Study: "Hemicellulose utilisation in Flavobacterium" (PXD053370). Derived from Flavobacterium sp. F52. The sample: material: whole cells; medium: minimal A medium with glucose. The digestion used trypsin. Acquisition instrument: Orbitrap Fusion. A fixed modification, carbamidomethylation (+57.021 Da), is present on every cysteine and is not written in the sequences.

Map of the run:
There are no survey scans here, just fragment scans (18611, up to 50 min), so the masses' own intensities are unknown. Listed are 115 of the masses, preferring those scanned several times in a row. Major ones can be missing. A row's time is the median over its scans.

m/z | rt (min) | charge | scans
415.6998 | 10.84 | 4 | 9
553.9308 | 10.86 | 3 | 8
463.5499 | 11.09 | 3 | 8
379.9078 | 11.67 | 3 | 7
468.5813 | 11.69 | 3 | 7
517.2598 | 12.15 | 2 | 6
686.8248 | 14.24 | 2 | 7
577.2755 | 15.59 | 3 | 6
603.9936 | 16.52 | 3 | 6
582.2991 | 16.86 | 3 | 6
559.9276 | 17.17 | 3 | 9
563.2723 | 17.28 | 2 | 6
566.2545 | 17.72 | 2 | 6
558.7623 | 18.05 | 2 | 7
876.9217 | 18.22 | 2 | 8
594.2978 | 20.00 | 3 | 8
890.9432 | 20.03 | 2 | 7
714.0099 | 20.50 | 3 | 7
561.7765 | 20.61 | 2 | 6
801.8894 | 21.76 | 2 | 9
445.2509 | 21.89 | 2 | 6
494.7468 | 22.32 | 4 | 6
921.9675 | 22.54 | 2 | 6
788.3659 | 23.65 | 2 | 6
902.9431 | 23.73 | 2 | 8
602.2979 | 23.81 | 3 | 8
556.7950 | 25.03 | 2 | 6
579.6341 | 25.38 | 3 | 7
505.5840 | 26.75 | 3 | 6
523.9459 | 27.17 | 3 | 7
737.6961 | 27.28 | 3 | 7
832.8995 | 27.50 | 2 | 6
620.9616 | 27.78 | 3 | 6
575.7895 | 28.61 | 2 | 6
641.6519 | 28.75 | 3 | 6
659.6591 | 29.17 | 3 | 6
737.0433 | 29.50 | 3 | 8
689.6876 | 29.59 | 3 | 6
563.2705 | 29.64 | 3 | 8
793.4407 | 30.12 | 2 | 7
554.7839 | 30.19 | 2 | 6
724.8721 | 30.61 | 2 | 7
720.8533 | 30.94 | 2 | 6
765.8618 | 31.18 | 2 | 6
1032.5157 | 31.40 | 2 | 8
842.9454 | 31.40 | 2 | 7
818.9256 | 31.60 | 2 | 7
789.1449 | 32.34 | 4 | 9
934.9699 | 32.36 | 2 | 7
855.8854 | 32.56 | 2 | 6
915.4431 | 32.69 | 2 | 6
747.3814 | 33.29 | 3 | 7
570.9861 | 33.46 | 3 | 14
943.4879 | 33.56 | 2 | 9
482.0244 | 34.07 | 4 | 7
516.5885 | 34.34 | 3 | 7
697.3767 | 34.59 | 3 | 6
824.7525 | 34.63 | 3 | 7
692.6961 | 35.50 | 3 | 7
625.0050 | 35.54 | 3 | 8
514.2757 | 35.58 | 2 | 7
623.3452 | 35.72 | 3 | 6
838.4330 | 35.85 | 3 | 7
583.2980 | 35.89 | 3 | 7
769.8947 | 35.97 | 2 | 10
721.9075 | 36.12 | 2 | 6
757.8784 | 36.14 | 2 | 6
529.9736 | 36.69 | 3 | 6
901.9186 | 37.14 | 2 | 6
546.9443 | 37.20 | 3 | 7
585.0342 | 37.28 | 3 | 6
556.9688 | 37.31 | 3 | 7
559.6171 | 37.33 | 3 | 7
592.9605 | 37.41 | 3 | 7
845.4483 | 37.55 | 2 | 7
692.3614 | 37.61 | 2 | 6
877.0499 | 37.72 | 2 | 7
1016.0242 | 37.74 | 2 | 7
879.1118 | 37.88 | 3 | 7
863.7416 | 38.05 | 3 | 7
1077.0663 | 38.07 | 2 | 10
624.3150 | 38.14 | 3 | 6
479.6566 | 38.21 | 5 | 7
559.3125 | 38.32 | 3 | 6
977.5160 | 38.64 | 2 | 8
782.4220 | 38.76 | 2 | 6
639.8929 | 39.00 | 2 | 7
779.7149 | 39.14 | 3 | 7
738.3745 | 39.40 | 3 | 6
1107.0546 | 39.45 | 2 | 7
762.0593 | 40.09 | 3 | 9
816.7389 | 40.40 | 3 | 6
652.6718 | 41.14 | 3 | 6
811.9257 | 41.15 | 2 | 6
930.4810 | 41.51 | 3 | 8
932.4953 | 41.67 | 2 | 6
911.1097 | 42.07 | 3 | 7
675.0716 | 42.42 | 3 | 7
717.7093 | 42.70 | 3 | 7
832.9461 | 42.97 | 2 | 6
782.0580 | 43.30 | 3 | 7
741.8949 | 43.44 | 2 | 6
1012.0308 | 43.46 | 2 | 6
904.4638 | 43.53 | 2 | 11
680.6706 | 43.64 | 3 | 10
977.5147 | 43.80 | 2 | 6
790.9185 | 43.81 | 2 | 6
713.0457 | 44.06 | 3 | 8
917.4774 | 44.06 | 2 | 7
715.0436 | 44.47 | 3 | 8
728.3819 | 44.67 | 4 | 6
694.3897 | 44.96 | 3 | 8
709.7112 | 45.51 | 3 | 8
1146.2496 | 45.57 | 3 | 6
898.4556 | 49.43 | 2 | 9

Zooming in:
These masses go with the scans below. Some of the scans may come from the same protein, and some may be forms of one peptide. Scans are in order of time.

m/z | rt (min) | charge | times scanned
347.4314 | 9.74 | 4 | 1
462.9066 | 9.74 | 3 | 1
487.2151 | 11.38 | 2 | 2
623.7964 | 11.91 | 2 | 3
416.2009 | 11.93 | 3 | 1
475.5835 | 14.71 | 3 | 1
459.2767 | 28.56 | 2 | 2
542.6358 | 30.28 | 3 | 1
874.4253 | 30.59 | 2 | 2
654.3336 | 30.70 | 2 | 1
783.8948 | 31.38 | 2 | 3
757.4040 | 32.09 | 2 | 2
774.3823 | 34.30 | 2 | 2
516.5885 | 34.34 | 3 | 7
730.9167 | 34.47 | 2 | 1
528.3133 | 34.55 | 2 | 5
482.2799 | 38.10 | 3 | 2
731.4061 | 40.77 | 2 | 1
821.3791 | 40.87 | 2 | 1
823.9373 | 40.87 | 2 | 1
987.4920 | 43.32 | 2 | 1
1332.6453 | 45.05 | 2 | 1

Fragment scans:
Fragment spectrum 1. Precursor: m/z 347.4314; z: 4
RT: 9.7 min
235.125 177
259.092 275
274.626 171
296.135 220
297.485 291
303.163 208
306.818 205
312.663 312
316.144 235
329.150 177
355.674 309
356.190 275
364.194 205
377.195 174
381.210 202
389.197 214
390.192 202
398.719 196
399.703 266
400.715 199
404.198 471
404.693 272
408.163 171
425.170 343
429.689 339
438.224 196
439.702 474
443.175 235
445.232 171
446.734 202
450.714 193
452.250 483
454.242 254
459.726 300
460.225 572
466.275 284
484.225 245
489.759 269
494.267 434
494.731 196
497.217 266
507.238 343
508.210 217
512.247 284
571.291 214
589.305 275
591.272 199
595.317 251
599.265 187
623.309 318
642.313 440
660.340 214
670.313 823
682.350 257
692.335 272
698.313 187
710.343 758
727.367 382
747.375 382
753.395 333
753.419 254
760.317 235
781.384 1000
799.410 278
Ion assignments: 296.135 -> int(SAH), 355.674 -> b6-NH3 2+, 364.194 -> b6 2+, 381.210 -> y3, 399.703 -> b7 2+, 443.175 -> int(PEES), 452.250 -> y4, 459.726 -> b8-NH3 2+, 494.267 -> b4-NH3, 589.305 -> y5, 623.309 -> b5-NH3, 660.340 -> y6, 710.343 -> b6-NH3, 727.367 -> b6, 747.375 -> y7, 781.384 -> b7-NH3
Putative peptide: KRPEESAHAYAK, 0.90

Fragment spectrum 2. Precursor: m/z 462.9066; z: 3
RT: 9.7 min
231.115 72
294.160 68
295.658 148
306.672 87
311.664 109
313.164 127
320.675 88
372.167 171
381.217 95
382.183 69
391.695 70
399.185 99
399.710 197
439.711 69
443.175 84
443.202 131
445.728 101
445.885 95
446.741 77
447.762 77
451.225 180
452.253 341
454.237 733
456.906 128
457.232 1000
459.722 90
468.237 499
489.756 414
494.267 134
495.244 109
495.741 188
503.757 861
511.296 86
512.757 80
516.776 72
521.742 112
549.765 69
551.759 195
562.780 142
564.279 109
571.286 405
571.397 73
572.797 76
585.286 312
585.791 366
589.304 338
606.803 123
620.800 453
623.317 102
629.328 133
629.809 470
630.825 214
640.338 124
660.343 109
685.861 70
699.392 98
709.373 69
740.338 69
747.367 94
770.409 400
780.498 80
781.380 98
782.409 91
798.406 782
Same neutral mass as scan 1, at another charge and at about the same time. Recurring here: that scan's b7 2+, y3, y4, y5, y6 and y7.
Ion assignments: 311.664 -> b5-H2O 2+, 320.675 -> b5 2+, 372.167 -> int(HAY), 381.217 -> y3, 399.710 -> b7 2+, 443.175 -> int(PEES), 443.202 -> int(AHAY), 452.253 -> y4, 456.906 -> precursor-H2O 3+, 457.232 -> precursor-NH3 3+, 459.722 -> b8-NH3 2+, 468.237 -> b8 2+, 494.267 -> b4-NH3, 495.244 -> b9-NH3 2+, 503.757 -> b9 2+, 511.296 -> b4, 551.759 -> y10 2+, 585.286 -> b10 2+, 585.791 -> b10 2+ isotope, 589.304 -> y5, 620.800 -> b11 2+, 623.317 -> b5-NH3, 629.809 -> y11 2+, 640.338 -> b5, 660.343 -> y6, 709.373 -> b6-H2O, 747.367 -> y7, 770.409 -> a7, 781.380 -> b7-NH3, 798.406 -> b7
Putative peptide: KRPEESAHAYAK, 0.99

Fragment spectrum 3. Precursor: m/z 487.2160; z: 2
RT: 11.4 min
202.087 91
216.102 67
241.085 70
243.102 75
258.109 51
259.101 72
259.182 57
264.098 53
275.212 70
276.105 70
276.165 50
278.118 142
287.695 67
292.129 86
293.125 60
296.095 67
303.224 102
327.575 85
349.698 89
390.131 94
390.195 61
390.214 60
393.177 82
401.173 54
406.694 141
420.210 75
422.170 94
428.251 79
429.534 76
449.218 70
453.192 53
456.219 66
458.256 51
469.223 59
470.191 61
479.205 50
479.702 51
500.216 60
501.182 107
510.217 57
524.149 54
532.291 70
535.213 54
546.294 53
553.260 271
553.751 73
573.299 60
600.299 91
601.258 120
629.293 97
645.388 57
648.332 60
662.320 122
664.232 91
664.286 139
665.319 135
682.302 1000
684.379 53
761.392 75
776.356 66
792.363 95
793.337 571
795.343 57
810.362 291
Ion assignments: 292.129 -> b2, 390.195 -> y3, 393.177 -> a3, 535.213 -> int(QEYN), 553.260 -> y4, 664.286 -> y5-H2O, 682.302 -> y5, 792.363 -> y6-H2O, 793.337 -> y6-NH3, 810.362 -> y6
Putative peptide: YQEYNEK, 0.95

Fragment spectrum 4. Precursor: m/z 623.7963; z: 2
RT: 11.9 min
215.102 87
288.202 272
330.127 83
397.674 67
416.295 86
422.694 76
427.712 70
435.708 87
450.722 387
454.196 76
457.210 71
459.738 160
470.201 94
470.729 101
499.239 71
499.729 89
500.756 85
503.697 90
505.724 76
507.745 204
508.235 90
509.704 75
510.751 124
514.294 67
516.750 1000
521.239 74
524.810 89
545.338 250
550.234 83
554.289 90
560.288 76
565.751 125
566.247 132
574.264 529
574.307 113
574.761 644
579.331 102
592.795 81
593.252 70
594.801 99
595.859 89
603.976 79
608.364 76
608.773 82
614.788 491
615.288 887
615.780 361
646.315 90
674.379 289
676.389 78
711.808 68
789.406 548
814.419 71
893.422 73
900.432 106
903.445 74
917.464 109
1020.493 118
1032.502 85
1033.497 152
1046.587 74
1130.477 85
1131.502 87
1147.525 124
Ion assignments: 215.102 -> b2, 288.202 -> y2, 330.127 -> b3, 416.295 -> y3, 450.722 -> y7-NH3 2+, 507.745 -> y8-H2O 2+, 508.235 -> y8-NH3 2+, 516.750 -> y8 2+, 545.338 -> y4, 565.751 -> y9-NH3 2+, 574.264 -> y9 2+, 574.761 -> y9 2+ isotope, 614.788 -> precursor-H2O 2+, 615.288 -> precursor-NH3 2+, 674.379 -> y5, 789.406 -> y6, 900.432 -> y7-NH3, 917.464 -> y7, 1032.502 -> y8, 1130.477 -> y9-NH3, 1147.525 -> y9
Putative peptide: VDDQDEEKIR, 0.99

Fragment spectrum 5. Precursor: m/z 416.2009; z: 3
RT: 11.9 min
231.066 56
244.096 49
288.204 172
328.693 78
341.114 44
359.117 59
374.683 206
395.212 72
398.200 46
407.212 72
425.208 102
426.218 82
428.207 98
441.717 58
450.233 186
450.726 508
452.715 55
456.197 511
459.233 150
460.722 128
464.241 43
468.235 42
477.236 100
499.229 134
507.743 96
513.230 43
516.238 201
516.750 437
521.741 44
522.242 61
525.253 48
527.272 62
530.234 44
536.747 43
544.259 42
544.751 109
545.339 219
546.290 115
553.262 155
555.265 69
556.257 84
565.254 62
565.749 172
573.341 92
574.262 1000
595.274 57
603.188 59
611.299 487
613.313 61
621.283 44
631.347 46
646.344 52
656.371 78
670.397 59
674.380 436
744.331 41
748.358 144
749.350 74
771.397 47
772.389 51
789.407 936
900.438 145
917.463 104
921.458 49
Same neutral mass as scan 4, at another charge and at about the same time. The peaks in common include scan 4's y2, y4, y5, y6, y7, y8 2+ and y9 2+.
Ion assignments: 288.204 -> y2, 328.693 -> y5-H2O 2+, 359.117 -> int(DDQ), 395.212 -> y6 2+, 450.233 -> y7-H2O 2+, 450.726 -> y7-NH3 2+, 459.233 -> y7 2+, 507.743 -> y8-H2O 2+, 516.750 -> y8 2+, 536.747 -> b9 2+, 545.339 -> y4, 565.254 -> y9-H2O 2+, 565.749 -> y9-NH3 2+, 574.262 -> y9 2+, 656.371 -> y5-H2O, 674.380 -> y5, 771.397 -> y6-H2O, 772.389 -> y6-NH3, 789.407 -> y6, 900.438 -> y7-NH3, 917.463 -> y7
Putative peptide: VDDQDEEKIR, 0.99
Likely co-fragmented peptide: HGFGGVGQATHGQHNR/4 at m/z 415.70, with 426.218 -> y3, 456.197 -> b5, 555.265 -> b6, 611.299 -> y5, 748.358 -> y6

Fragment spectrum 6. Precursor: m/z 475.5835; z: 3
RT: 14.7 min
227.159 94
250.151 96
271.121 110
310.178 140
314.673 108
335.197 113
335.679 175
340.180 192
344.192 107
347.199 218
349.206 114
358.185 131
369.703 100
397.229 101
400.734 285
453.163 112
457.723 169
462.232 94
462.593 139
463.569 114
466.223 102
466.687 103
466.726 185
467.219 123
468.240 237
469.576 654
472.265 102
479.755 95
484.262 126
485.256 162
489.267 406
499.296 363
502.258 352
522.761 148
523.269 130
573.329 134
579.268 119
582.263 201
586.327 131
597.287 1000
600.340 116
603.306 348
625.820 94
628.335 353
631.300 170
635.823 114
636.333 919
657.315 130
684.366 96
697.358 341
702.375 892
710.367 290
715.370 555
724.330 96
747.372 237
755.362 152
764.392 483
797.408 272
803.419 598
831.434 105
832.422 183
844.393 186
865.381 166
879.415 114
Ion assignments: 250.151 -> b4 2+, 310.178 -> y2, 314.673 -> b5 2+, 358.185 -> b6 2+, 468.240 -> y4, 469.576 -> precursor-H2O 3+, 499.296 -> b4, 522.761 -> b9 2+, 579.268 -> y5-H2O, 597.287 -> y5, 600.340 -> a5, 625.820 -> y11-H2O 2+, 628.335 -> b5, 631.300 -> b11-NH3 2+, 697.358 -> b6-H2O, 710.367 -> y6, 715.370 -> b6, 797.408 -> y7
Putative peptide: RKVDESIESAYK, 0.99

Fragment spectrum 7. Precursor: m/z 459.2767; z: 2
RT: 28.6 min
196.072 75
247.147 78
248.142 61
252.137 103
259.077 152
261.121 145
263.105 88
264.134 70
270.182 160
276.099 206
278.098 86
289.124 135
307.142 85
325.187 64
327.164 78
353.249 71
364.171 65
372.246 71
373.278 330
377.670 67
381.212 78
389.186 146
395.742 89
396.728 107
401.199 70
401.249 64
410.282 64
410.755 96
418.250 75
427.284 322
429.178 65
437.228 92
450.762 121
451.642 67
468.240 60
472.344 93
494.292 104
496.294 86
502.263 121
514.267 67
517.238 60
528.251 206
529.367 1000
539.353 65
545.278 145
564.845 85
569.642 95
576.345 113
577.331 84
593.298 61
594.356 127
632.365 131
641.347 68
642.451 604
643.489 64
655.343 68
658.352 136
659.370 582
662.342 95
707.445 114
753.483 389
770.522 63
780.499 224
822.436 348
Ion assignments: 259.077 -> b2-NH3, 270.182 -> int(LGV), 276.099 -> b2, 325.187 -> b3-CH4SO, 373.278 -> y3, 389.186 -> b3, 429.178 -> b4-NH3, 450.762 -> precursor-NH3 2+, 472.344 -> y4, 528.251 -> b5-NH3, 529.367 -> y5, 545.278 -> b5, 594.356 -> b6-CH4SO, 642.451 -> y6, 658.352 -> b6, 707.445 -> b7-CH4SO, 753.483 -> y7-NH3, 770.522 -> y7
Putative peptide: M[Oxidation]QLGVLLK, 0.99

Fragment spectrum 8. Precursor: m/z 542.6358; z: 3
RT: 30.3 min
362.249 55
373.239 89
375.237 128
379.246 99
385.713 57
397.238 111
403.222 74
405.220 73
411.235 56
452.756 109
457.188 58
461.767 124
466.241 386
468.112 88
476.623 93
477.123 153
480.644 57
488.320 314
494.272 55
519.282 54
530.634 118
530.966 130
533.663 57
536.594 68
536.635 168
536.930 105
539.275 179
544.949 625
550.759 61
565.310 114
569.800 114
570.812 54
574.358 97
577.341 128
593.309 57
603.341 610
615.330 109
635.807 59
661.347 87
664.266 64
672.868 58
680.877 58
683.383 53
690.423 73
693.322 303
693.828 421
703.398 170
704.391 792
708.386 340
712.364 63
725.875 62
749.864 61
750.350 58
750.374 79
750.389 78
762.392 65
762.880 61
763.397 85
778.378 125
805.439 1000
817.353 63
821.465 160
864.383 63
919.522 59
Ion assignments: 375.237 -> y3, 379.246 -> b3, 403.222 -> y7 2+, 411.235 -> b7 2+, 452.756 -> b8-H2O 2+, 461.767 -> b8 2+, 488.320 -> y4, 536.635 -> precursor-H2O 3+, 569.800 -> b10 2+, 577.341 -> b5, 603.341 -> y5, 615.330 -> y11-H2O 2+, 661.347 -> b12-NH3 2+, 680.877 -> y12 2+, 704.391 -> y6, 708.386 -> b6, 805.439 -> y7, 821.465 -> b7
Putative peptide: KHLPTMLTTDLSLR, 0.99

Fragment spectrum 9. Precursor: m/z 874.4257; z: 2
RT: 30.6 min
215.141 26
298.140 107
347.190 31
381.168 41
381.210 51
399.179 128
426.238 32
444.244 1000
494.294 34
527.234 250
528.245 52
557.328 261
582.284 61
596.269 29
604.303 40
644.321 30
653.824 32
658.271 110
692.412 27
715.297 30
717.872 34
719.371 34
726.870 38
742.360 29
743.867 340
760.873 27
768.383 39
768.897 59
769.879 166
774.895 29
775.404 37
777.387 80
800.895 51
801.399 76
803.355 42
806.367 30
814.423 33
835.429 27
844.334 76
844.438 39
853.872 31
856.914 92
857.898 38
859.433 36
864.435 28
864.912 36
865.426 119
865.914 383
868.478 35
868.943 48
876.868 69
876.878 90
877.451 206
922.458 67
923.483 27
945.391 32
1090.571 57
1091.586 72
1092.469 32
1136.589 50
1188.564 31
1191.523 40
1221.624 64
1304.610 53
Ion assignments: 298.140 -> int(PEA), 347.190 -> y3, 381.168 -> b3-H2O, 399.179 -> b3, 426.238 -> y4-H2O, 444.244 -> y4, 527.234 -> b4, 557.328 -> y5, 596.269 -> b10 2+, 658.271 -> b5, 715.297 -> b6, 743.867 -> y13 2+, 800.895 -> y14 2+, 801.399 -> y14 2+ isotope, 844.334 -> b7, 865.426 -> precursor-H2O 2+, 865.914 -> precursor-NH3 2+, 945.391 -> b8, 1090.571 -> y10, 1092.469 -> b9, 1191.523 -> b10, 1221.624 -> y11, 1304.610 -> b11
Putative peptide: FNHQMGETFVLPEAK, 0.99

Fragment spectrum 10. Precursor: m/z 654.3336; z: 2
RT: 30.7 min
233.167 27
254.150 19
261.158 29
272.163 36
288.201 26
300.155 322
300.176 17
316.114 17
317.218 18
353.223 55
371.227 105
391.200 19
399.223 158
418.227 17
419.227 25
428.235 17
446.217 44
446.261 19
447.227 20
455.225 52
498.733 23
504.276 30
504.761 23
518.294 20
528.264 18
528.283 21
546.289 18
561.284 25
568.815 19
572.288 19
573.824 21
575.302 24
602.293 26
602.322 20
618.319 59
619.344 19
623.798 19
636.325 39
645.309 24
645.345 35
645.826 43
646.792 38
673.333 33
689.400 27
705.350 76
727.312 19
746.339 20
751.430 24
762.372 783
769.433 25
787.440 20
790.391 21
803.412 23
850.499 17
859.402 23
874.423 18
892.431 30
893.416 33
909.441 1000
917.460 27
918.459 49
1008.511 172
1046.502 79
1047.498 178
Ion assignments: 272.163 -> a3, 288.201 -> y2, 300.155 -> b3, 371.227 -> a4, 391.200 -> int(VFGS), 399.223 -> b4, 446.217 -> y8-H2O 2+, 455.225 -> y8 2+, 504.276 -> y4, 504.761 -> y9 2+, 518.294 -> a5, 528.283 -> b5-H2O, 546.289 -> b5, 618.319 -> y5, 645.826 -> precursor-NH3 2+, 705.350 -> y6, 762.372 -> y7, 909.441 -> y8, 1008.511 -> y9
Putative peptide: ADLVFGSNSELR, 0.99

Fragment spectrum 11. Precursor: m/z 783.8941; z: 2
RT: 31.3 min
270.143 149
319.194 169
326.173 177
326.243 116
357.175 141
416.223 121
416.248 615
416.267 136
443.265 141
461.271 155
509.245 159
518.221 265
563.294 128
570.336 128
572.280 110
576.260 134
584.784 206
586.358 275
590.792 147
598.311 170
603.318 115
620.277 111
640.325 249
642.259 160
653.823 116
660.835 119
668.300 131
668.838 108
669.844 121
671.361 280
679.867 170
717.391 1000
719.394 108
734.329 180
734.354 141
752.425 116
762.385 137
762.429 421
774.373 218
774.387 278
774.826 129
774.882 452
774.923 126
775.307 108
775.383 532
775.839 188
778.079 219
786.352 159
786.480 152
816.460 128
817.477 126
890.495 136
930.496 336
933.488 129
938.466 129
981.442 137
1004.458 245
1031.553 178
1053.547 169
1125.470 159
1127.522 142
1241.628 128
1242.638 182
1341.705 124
Ion assignments: 270.143 -> int(PTA), 319.194 -> y3, 416.248 -> y4, 518.221 -> b5-H2O, 586.358 -> y6, 660.835 -> y13-H2O 2+, 669.844 -> y13 2+, 717.391 -> y7, 734.354 -> y14 2+, 774.882 -> precursor-H2O 2+, 775.383 -> precursor-NH3 2+, 816.460 -> y8, 930.496 -> y9, 981.442 -> b9, 1031.553 -> y10
Putative peptide: VEGSYTNVMGLPTAK, 0.99
Likely co-fragmented peptide: IIVSTYQSITGTGVK/2 at m/z 783.94, with 326.243 -> b3, 461.271 -> y5, 762.429 -> y8, 890.495 -> y9, 1053.547 -> y10, 1241.628 -> y12

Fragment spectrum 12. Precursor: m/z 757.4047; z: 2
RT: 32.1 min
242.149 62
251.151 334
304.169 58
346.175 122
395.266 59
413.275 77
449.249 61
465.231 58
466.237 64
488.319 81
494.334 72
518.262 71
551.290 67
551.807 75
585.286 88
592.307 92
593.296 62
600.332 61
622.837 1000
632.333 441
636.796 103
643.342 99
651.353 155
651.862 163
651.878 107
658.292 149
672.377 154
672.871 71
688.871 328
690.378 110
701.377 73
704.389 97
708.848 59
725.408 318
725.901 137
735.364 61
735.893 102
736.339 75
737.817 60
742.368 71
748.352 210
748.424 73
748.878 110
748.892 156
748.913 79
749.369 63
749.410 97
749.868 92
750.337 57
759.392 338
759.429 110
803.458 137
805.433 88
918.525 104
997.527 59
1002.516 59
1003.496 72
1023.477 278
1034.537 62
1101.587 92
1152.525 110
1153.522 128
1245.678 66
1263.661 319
Relative to scan 8, the neutral mass is about 112.09 Da lighter. The peaks in common include scan 8's y4, y6 and y7.
Ion assignments: 251.151 -> b2, 449.249 -> b4, 488.319 -> y4, 600.332 -> y11-CH4SO 2+, 632.333 -> y11 2+, 688.871 -> y12 2+, 704.389 -> y6, 725.408 -> precursor-CH4SO 2+, 748.892 -> precursor-NH3 2+, 805.433 -> y7, 918.525 -> y8, 1263.661 -> y11
Putative peptide: HLPTM[Oxidation]LTTDLSLR, 0.99

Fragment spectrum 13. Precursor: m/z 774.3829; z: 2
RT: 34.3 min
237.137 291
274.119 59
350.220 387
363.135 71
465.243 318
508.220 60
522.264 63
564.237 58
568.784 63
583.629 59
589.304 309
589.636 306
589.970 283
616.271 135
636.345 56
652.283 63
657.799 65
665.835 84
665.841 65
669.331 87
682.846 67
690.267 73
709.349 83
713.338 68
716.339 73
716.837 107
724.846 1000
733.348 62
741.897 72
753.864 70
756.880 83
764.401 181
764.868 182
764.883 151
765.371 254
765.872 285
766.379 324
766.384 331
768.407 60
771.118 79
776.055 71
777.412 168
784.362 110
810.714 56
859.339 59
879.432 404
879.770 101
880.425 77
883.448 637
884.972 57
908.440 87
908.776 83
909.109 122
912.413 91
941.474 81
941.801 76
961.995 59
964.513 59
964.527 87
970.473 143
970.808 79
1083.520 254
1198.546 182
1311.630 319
Ion assignments: 237.137 -> b2, 350.220 -> b3, 465.243 -> b4, 522.264 -> b5, 636.345 -> y5, 669.331 -> b6, 716.339 -> y12-NH3 2+, 716.837 -> y12-NH3 2+ isotope, 724.846 -> y12 2+, 764.401 -> y6, 765.371 -> precursor-H2O 2+, 765.872 -> precursor-NH3 2+, 766.379 -> precursor-NH3 2+ isotope, 784.362 -> b7, 879.432 -> y7, 912.413 -> b8, 1083.520 -> y9, 1198.546 -> y10, 1311.630 -> y11
Putative peptide: VHLDGFDQSNFLR, 0.99

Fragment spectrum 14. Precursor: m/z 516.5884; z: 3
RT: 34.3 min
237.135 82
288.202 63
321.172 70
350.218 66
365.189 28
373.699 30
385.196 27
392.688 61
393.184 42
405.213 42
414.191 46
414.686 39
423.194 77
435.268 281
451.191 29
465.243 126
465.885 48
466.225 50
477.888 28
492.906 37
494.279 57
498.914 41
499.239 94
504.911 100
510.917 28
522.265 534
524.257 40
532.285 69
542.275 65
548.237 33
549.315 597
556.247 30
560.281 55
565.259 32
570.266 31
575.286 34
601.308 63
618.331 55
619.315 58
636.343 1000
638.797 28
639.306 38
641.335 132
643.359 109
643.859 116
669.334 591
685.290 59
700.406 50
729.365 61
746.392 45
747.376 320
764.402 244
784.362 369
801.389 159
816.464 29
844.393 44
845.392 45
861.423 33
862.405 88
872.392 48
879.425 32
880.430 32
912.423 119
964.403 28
The same neutral mass as scan 13, at another charge and at about the same time. The peaks in common include that scan's b4, b5, b6, b7, b8, y5, y6 and y7.
Ion assignments: 237.135 -> b2, 288.202 -> y2, 350.218 -> b3, 373.699 -> y6-H2O 2+, 392.688 -> b7 2+, 435.268 -> y3, 465.243 -> b4, 510.917 -> precursor-NH3 3+, 522.265 -> b5, 532.285 -> y4-NH3, 548.237 -> b10-H2O 2+, 549.315 -> y4, 618.331 -> y5-H2O, 619.315 -> y5-NH3, 636.343 -> y5, 641.335 -> a6, 669.334 -> b6, 746.392 -> y6-H2O, 747.376 -> y6-NH3, 764.402 -> y6, 784.362 -> b7, 861.423 -> y7-H2O, 862.405 -> y7-NH3, 879.425 -> y7, 880.430 -> y7 isotope, 912.423 -> b8
Putative peptide: VHLDGFDQSNFLR, 0.99

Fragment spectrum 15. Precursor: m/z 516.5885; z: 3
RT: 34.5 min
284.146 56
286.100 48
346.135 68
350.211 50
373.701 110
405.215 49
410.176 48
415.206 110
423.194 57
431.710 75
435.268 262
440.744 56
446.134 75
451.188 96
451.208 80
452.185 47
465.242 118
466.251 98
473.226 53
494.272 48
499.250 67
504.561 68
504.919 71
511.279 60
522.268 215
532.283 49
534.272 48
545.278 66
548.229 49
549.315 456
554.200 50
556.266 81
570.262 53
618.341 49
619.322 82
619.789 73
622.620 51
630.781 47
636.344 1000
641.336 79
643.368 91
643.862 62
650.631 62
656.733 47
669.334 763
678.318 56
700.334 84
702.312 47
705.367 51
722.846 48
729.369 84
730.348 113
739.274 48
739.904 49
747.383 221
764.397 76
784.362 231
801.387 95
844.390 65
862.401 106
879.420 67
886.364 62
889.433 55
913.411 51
The same precursor as scan 14 and at about the same time. Shared peaks include scan 14's b5, b6, b7, y3, y4, y5, y6 and y7.
Ion assignments: 350.211 -> b3, 373.701 -> y6-H2O 2+, 423.194 -> int(HLDG), 431.710 -> y7-NH3 2+, 435.268 -> y3, 465.242 -> b4, 494.272 -> a5, 522.268 -> b5, 532.283 -> y4-NH3, 549.315 -> y4, 618.341 -> y5-H2O, 619.322 -> y5-NH3, 630.781 -> b11 2+, 636.344 -> y5, 641.336 -> a6, 669.334 -> b6, 678.318 -> b12-H2O 2+, 747.383 -> y6-NH3, 764.397 -> y6, 784.362 -> b7, 862.401 -> y7-NH3, 879.420 -> y7
Putative peptide: VHLDGFDQSNFLR, 0.99

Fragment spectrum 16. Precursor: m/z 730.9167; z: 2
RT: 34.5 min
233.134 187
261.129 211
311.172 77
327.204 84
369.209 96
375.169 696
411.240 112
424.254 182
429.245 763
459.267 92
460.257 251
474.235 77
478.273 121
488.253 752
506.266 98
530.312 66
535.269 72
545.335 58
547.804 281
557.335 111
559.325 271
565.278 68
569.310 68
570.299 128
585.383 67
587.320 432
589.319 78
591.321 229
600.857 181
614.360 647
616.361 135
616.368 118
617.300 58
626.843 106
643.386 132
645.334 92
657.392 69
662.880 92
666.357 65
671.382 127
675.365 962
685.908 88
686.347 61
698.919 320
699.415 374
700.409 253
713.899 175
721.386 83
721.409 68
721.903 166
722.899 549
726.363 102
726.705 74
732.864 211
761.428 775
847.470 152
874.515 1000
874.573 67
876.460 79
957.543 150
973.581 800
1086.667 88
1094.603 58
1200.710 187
Ion assignments: 233.134 -> a2, 261.129 -> b2, 311.172 -> b3-CH4SO, 327.204 -> int(NIV), 375.169 -> b3, 424.254 -> b4-CH4SO, 429.245 -> y5, 460.257 -> a4, 488.253 -> b4, 557.335 -> y6, 559.325 -> a5, 569.310 -> b5-H2O, 570.299 -> b5-NH3, 587.320 -> b5, 600.857 -> y12 2+, 614.360 -> y7, 657.392 -> y13 2+, 698.919 -> precursor-CH4SO 2+, 699.415 -> precursor-CH4SO 2+ isotope, 700.409 -> b6, 721.903 -> precursor-H2O 2+, 761.428 -> y8, 847.470 -> b7, 874.515 -> y9, 973.581 -> y10, 1086.667 -> y11, 1200.710 -> y12
Putative peptide: M[Oxidation]INIVLFGKPGAGK, 0.99

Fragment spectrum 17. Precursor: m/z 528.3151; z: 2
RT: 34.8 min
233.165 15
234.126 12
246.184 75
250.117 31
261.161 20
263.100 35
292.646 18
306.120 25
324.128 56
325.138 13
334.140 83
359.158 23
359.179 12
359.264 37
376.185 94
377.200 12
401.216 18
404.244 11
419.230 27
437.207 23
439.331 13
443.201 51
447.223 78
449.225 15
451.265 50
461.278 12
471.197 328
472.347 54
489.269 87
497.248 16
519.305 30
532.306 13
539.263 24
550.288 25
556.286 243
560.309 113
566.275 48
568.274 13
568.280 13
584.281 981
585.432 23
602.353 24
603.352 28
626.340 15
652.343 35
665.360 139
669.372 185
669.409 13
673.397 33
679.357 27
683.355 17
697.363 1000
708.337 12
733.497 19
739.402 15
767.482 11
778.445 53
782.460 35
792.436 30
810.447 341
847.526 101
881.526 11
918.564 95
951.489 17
Ion assignments: 233.165 -> int(FL-CO), 246.184 -> y2, 261.161 -> int(FL), 263.100 -> int(DF), 292.646 -> b5 2+, 306.120 -> b3-H2O, 324.128 -> b3, 334.140 -> int(ADF), 359.264 -> y3, 376.185 -> int(DFL), 443.201 -> a4, 447.223 -> int(ADFL), 471.197 -> b4, 472.347 -> y4, 489.269 -> int(DFLI), 519.305 -> precursor-H2O 2+, 556.286 -> a5, 566.275 -> b5-H2O, 584.281 -> b5, 585.432 -> y5, 669.372 -> a6, 679.357 -> b6-H2O, 697.363 -> b6, 792.436 -> b7-H2O, 810.447 -> b7, 847.526 -> y7, 918.564 -> y8
Putative peptide: HADFLILVK, 0.99

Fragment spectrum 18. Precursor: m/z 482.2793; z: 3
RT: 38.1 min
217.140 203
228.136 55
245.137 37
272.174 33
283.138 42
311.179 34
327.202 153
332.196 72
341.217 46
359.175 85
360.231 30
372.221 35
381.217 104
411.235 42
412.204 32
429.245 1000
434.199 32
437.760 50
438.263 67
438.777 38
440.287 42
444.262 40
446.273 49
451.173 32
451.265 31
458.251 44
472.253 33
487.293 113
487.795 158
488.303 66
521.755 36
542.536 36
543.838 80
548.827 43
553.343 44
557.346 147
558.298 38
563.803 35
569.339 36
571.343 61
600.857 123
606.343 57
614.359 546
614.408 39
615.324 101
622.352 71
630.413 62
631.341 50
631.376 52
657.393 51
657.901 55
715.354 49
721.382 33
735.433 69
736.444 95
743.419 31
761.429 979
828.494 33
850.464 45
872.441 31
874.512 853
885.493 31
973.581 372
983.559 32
Compared with scan 16, this peptide measures about 16.00 Da lighter. Recurring here: that scan's y5, y6, y7, y8, y9, y10, y12 2+ and y13 2+. Shifted by that mass: that scan's b3 to 359.175, b4 to 472.253.
Ion assignments: 217.140 -> a2, 283.138 -> int(PGAG), 327.202 -> int(NIV), 332.196 -> y4, 341.217 -> int(INI), 359.175 -> b3, 381.217 -> y8 2+, 429.245 -> y5, 437.760 -> y9 2+, 440.287 -> int(INIV), 444.262 -> a4, 446.273 -> int(LFGK), 472.253 -> b4, 487.293 -> y10 2+, 543.838 -> y11 2+, 557.346 -> y6, 600.857 -> y12 2+, 614.359 -> y7, 657.393 -> y13 2+, 657.901 -> y13 2+ isotope, 761.429 -> y8, 874.512 -> y9, 973.581 -> y10
Putative peptide: MINIVLFGKPGAGK, 0.99

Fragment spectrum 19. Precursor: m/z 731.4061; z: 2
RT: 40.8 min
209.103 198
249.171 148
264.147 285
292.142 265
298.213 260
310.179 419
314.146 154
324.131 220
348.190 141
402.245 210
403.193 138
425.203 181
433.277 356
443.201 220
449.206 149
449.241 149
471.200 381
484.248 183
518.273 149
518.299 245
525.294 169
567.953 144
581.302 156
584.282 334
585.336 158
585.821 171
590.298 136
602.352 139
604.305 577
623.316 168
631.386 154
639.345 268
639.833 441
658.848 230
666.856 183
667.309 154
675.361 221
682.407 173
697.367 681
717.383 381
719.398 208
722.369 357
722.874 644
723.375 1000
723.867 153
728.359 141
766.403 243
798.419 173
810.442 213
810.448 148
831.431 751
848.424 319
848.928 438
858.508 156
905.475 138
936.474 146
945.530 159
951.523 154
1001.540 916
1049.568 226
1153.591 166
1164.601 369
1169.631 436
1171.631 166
Compared with scan 17, this peptide measures about 406.18 Da heavier. Recurring here: scan 17's b3, b4, b5, b6 and b7.
Ion assignments: 209.103 -> b2, 310.179 -> y2, 324.131 -> b3, 425.203 -> y3, 443.201 -> a4, 471.200 -> b4, 584.282 -> b5, 697.367 -> b6, 810.448 -> b7
Putative peptide: HADFLILVKDYK, 0.90

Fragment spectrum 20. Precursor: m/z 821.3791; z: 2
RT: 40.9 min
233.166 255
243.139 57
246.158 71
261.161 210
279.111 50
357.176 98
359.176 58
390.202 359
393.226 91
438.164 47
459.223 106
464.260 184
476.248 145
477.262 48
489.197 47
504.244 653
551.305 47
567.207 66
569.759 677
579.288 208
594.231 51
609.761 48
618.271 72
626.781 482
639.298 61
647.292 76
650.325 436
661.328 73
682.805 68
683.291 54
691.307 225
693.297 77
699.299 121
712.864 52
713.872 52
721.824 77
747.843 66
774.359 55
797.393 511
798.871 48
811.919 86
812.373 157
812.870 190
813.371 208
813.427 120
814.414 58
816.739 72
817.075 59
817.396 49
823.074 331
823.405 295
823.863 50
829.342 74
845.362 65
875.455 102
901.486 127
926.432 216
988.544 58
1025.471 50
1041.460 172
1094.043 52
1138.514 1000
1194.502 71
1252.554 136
Ion assignments: 233.166 -> a2, 246.158 -> y2, 261.161 -> b2, 357.176 -> int(LEN), 390.202 -> b3, 393.226 -> y3, 464.260 -> y4, 476.248 -> a4, 489.197 -> int(PDEF), 504.244 -> b4, 569.759 -> y10 2+, 579.288 -> y5, 618.271 -> y11-NH3 2+, 626.781 -> y11 2+, 650.325 -> y6, 691.307 -> y12 2+, 699.299 -> b6-NH3, 747.843 -> y13 2+, 797.393 -> y7, 812.373 -> precursor-H2O 2+, 812.870 -> precursor-NH3 2+, 813.371 -> precursor-NH3 2+ isotope, 845.362 -> b7, 926.432 -> y8, 1041.460 -> y9, 1138.514 -> y10, 1252.554 -> y11
Putative peptide: FLENPDEFADAFAR, 0.99

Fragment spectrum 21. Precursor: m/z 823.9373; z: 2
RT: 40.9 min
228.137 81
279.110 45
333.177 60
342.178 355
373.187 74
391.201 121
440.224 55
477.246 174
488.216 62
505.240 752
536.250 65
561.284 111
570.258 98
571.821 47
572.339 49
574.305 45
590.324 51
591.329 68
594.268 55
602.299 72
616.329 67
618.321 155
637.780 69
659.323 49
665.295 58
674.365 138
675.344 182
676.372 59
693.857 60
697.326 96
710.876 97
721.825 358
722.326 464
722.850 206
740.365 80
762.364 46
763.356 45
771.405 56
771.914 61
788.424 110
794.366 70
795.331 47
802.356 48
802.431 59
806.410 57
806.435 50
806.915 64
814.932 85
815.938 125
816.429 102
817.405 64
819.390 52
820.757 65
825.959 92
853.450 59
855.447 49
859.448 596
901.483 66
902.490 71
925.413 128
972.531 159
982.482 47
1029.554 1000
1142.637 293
Ion assignments: 228.137 -> b2, 333.177 -> y3, 342.178 -> b3, 477.246 -> a4, 488.216 -> b4-NH3, 505.240 -> b4, 561.284 -> y5, 571.821 -> y11 2+, 590.324 -> a5, 618.321 -> b5, 674.365 -> y6, 675.344 -> b6, 771.405 -> b7-NH3, 788.424 -> b7, 802.431 -> y7, 814.932 -> precursor-H2O 2+, 859.448 -> y8, 972.531 -> y9, 1029.554 -> y10, 1142.637 -> y11
Putative peptide: NLNYIGLGQLDLDAK, 0.99

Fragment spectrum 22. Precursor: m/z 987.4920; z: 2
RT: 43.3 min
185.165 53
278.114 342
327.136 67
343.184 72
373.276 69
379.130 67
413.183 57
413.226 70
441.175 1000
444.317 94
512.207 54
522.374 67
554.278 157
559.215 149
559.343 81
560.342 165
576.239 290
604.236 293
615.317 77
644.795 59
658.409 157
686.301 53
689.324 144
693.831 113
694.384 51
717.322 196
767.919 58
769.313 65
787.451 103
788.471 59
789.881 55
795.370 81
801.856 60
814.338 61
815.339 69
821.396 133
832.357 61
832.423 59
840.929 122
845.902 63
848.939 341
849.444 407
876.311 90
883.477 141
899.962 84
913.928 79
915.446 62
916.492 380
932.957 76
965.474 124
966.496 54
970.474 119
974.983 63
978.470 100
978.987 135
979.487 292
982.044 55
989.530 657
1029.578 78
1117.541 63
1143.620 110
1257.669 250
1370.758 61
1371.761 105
Ion assignments: 278.114 -> b2, 373.276 -> y3, 413.183 -> a3, 441.175 -> b3, 444.317 -> y4, 559.343 -> y5, 576.239 -> a4, 604.236 -> b4, 658.409 -> y6, 689.324 -> a5, 717.322 -> b5, 787.451 -> y7, 814.338 -> b6-NH3, 848.939 -> y14 2+, 849.444 -> y14 2+ isotope, 916.492 -> y8, 978.987 -> precursor-NH3 2+, 979.487 -> precursor-NH3 2+ isotope, 1029.578 -> y9, 1143.620 -> y10, 1257.669 -> y11, 1370.758 -> y12
Putative peptide: YNYYINNLEEVDALLK, 0.99

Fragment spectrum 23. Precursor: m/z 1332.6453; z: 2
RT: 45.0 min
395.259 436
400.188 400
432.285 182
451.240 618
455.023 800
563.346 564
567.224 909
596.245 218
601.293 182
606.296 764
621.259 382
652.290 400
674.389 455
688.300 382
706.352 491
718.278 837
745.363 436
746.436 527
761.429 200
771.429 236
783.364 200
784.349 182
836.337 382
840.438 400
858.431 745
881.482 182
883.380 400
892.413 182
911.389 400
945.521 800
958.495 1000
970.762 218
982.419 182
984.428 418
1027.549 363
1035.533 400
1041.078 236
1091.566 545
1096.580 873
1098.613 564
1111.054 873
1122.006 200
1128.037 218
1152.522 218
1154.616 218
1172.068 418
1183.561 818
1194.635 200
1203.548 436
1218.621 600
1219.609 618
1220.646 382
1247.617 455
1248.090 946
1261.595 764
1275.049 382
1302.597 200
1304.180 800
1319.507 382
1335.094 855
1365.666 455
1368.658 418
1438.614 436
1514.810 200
Ion assignments: 432.285 -> y4, 601.293 -> y12-NH3 2+, 674.389 -> y6, 911.389 -> b8, 982.419 -> b9, 1152.522 -> b11, 1218.621 -> y12, 1247.617 -> y23 2+, 1365.666 -> y13
Putative peptide: VAEFFGMEAGLFFPSGTMANQTAIK, 0.90

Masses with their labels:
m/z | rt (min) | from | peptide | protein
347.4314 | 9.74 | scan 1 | KRPEESAHAYAK | -
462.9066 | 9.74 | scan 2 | KRPEESAHAYAK | -
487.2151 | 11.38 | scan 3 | YQEYNEK | Adenylate kinase (A0AAC9CZL4)
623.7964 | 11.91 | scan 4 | VDDQDEEKIR | Adenylate kinase (A0AAC9CZL4)
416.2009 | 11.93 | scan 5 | VDDQDEEKIR | Adenylate kinase (A0AAC9CZL4)
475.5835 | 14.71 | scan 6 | RKVDESIESAYK | -
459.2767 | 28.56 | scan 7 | M[Oxidation]QLGVLLK | Tetratricopeptide repeat protein (A0AAC9D442)
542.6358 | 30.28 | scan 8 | KHLPTMLTTDLSLR | katG
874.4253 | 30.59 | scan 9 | FNHQMGETFVLPEAK | Tryptophan--tRNA ligase (A0ABY0LCV8)
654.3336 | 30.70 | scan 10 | ADLVFGSNSELR | katG
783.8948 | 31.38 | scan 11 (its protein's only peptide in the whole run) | VEGSYTNVMGLPTAK | dTTP/UTP pyrophosphatase (A0A444VYP3) (rests on one peptide)
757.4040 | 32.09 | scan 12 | HLPTM[Oxidation]LTTDLSLR | katG
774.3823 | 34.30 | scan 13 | VHLDGFDQSNFLR | -
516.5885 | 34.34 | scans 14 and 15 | VHLDGFDQSNFLR | -
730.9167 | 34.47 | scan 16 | M[Oxidation]INIVLFGKPGAGK | Adenylate kinase (A0AAC9CZL4)
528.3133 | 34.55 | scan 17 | HADFLILVK | Tetratricopeptide repeat protein (A0AAC9D442)
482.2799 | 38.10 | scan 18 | MINIVLFGKPGAGK | Adenylate kinase (A0AAC9CZL4)
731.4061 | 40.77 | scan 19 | HADFLILVKDYK | Tetratricopeptide repeat protein (A0AAC9D442)
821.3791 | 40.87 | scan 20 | FLENPDEFADAFAR | katG
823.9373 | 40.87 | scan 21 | NLNYIGLGQLDLDAK | Tetratricopeptide repeat protein (A0AAC9D442)
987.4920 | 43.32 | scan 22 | YNYYINNLEEVDALLK | Tryptophan--tRNA ligase (A0ABY0LCV8)
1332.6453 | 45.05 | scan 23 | VAEFFGMEAGLFFPSGTMANQTAIK | -

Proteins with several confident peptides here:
- Scans 3, 4, 5, 16 and 18: 3 peptides of Adenylate kinase (adk_2, A0AAC9CZL4, Flavobacterium anhuiense). These scans cover residues 1-14, 135-144 and 147-153 of its 190 residues.
- Scans 7, 17, 19 and 21: 4 peptides of Tetratricopeptide repeat protein (BB050_02039, A0AAC9D442, Flavobacterium anhuiense). These scans cover residues 87-101, 196-203 and 275-286 of its 555 residues.
- Scans 8, 10, 12 and 20: 4 peptides of Catalase-peroxidase (katG, A0AAC9D5R6, Flavobacterium anhuiense). These scans cover residues 389-402, 414-427 and 711-722 of its 758 residues.
- Scans 9 and 22: 2 peptides of Tryptophan--tRNA ligase (SAMN02927916_0918, A0ABY0LCV8, Flavobacterium anhuiense). These scans cover residues 182-196 and 303-318 of its 343 residues.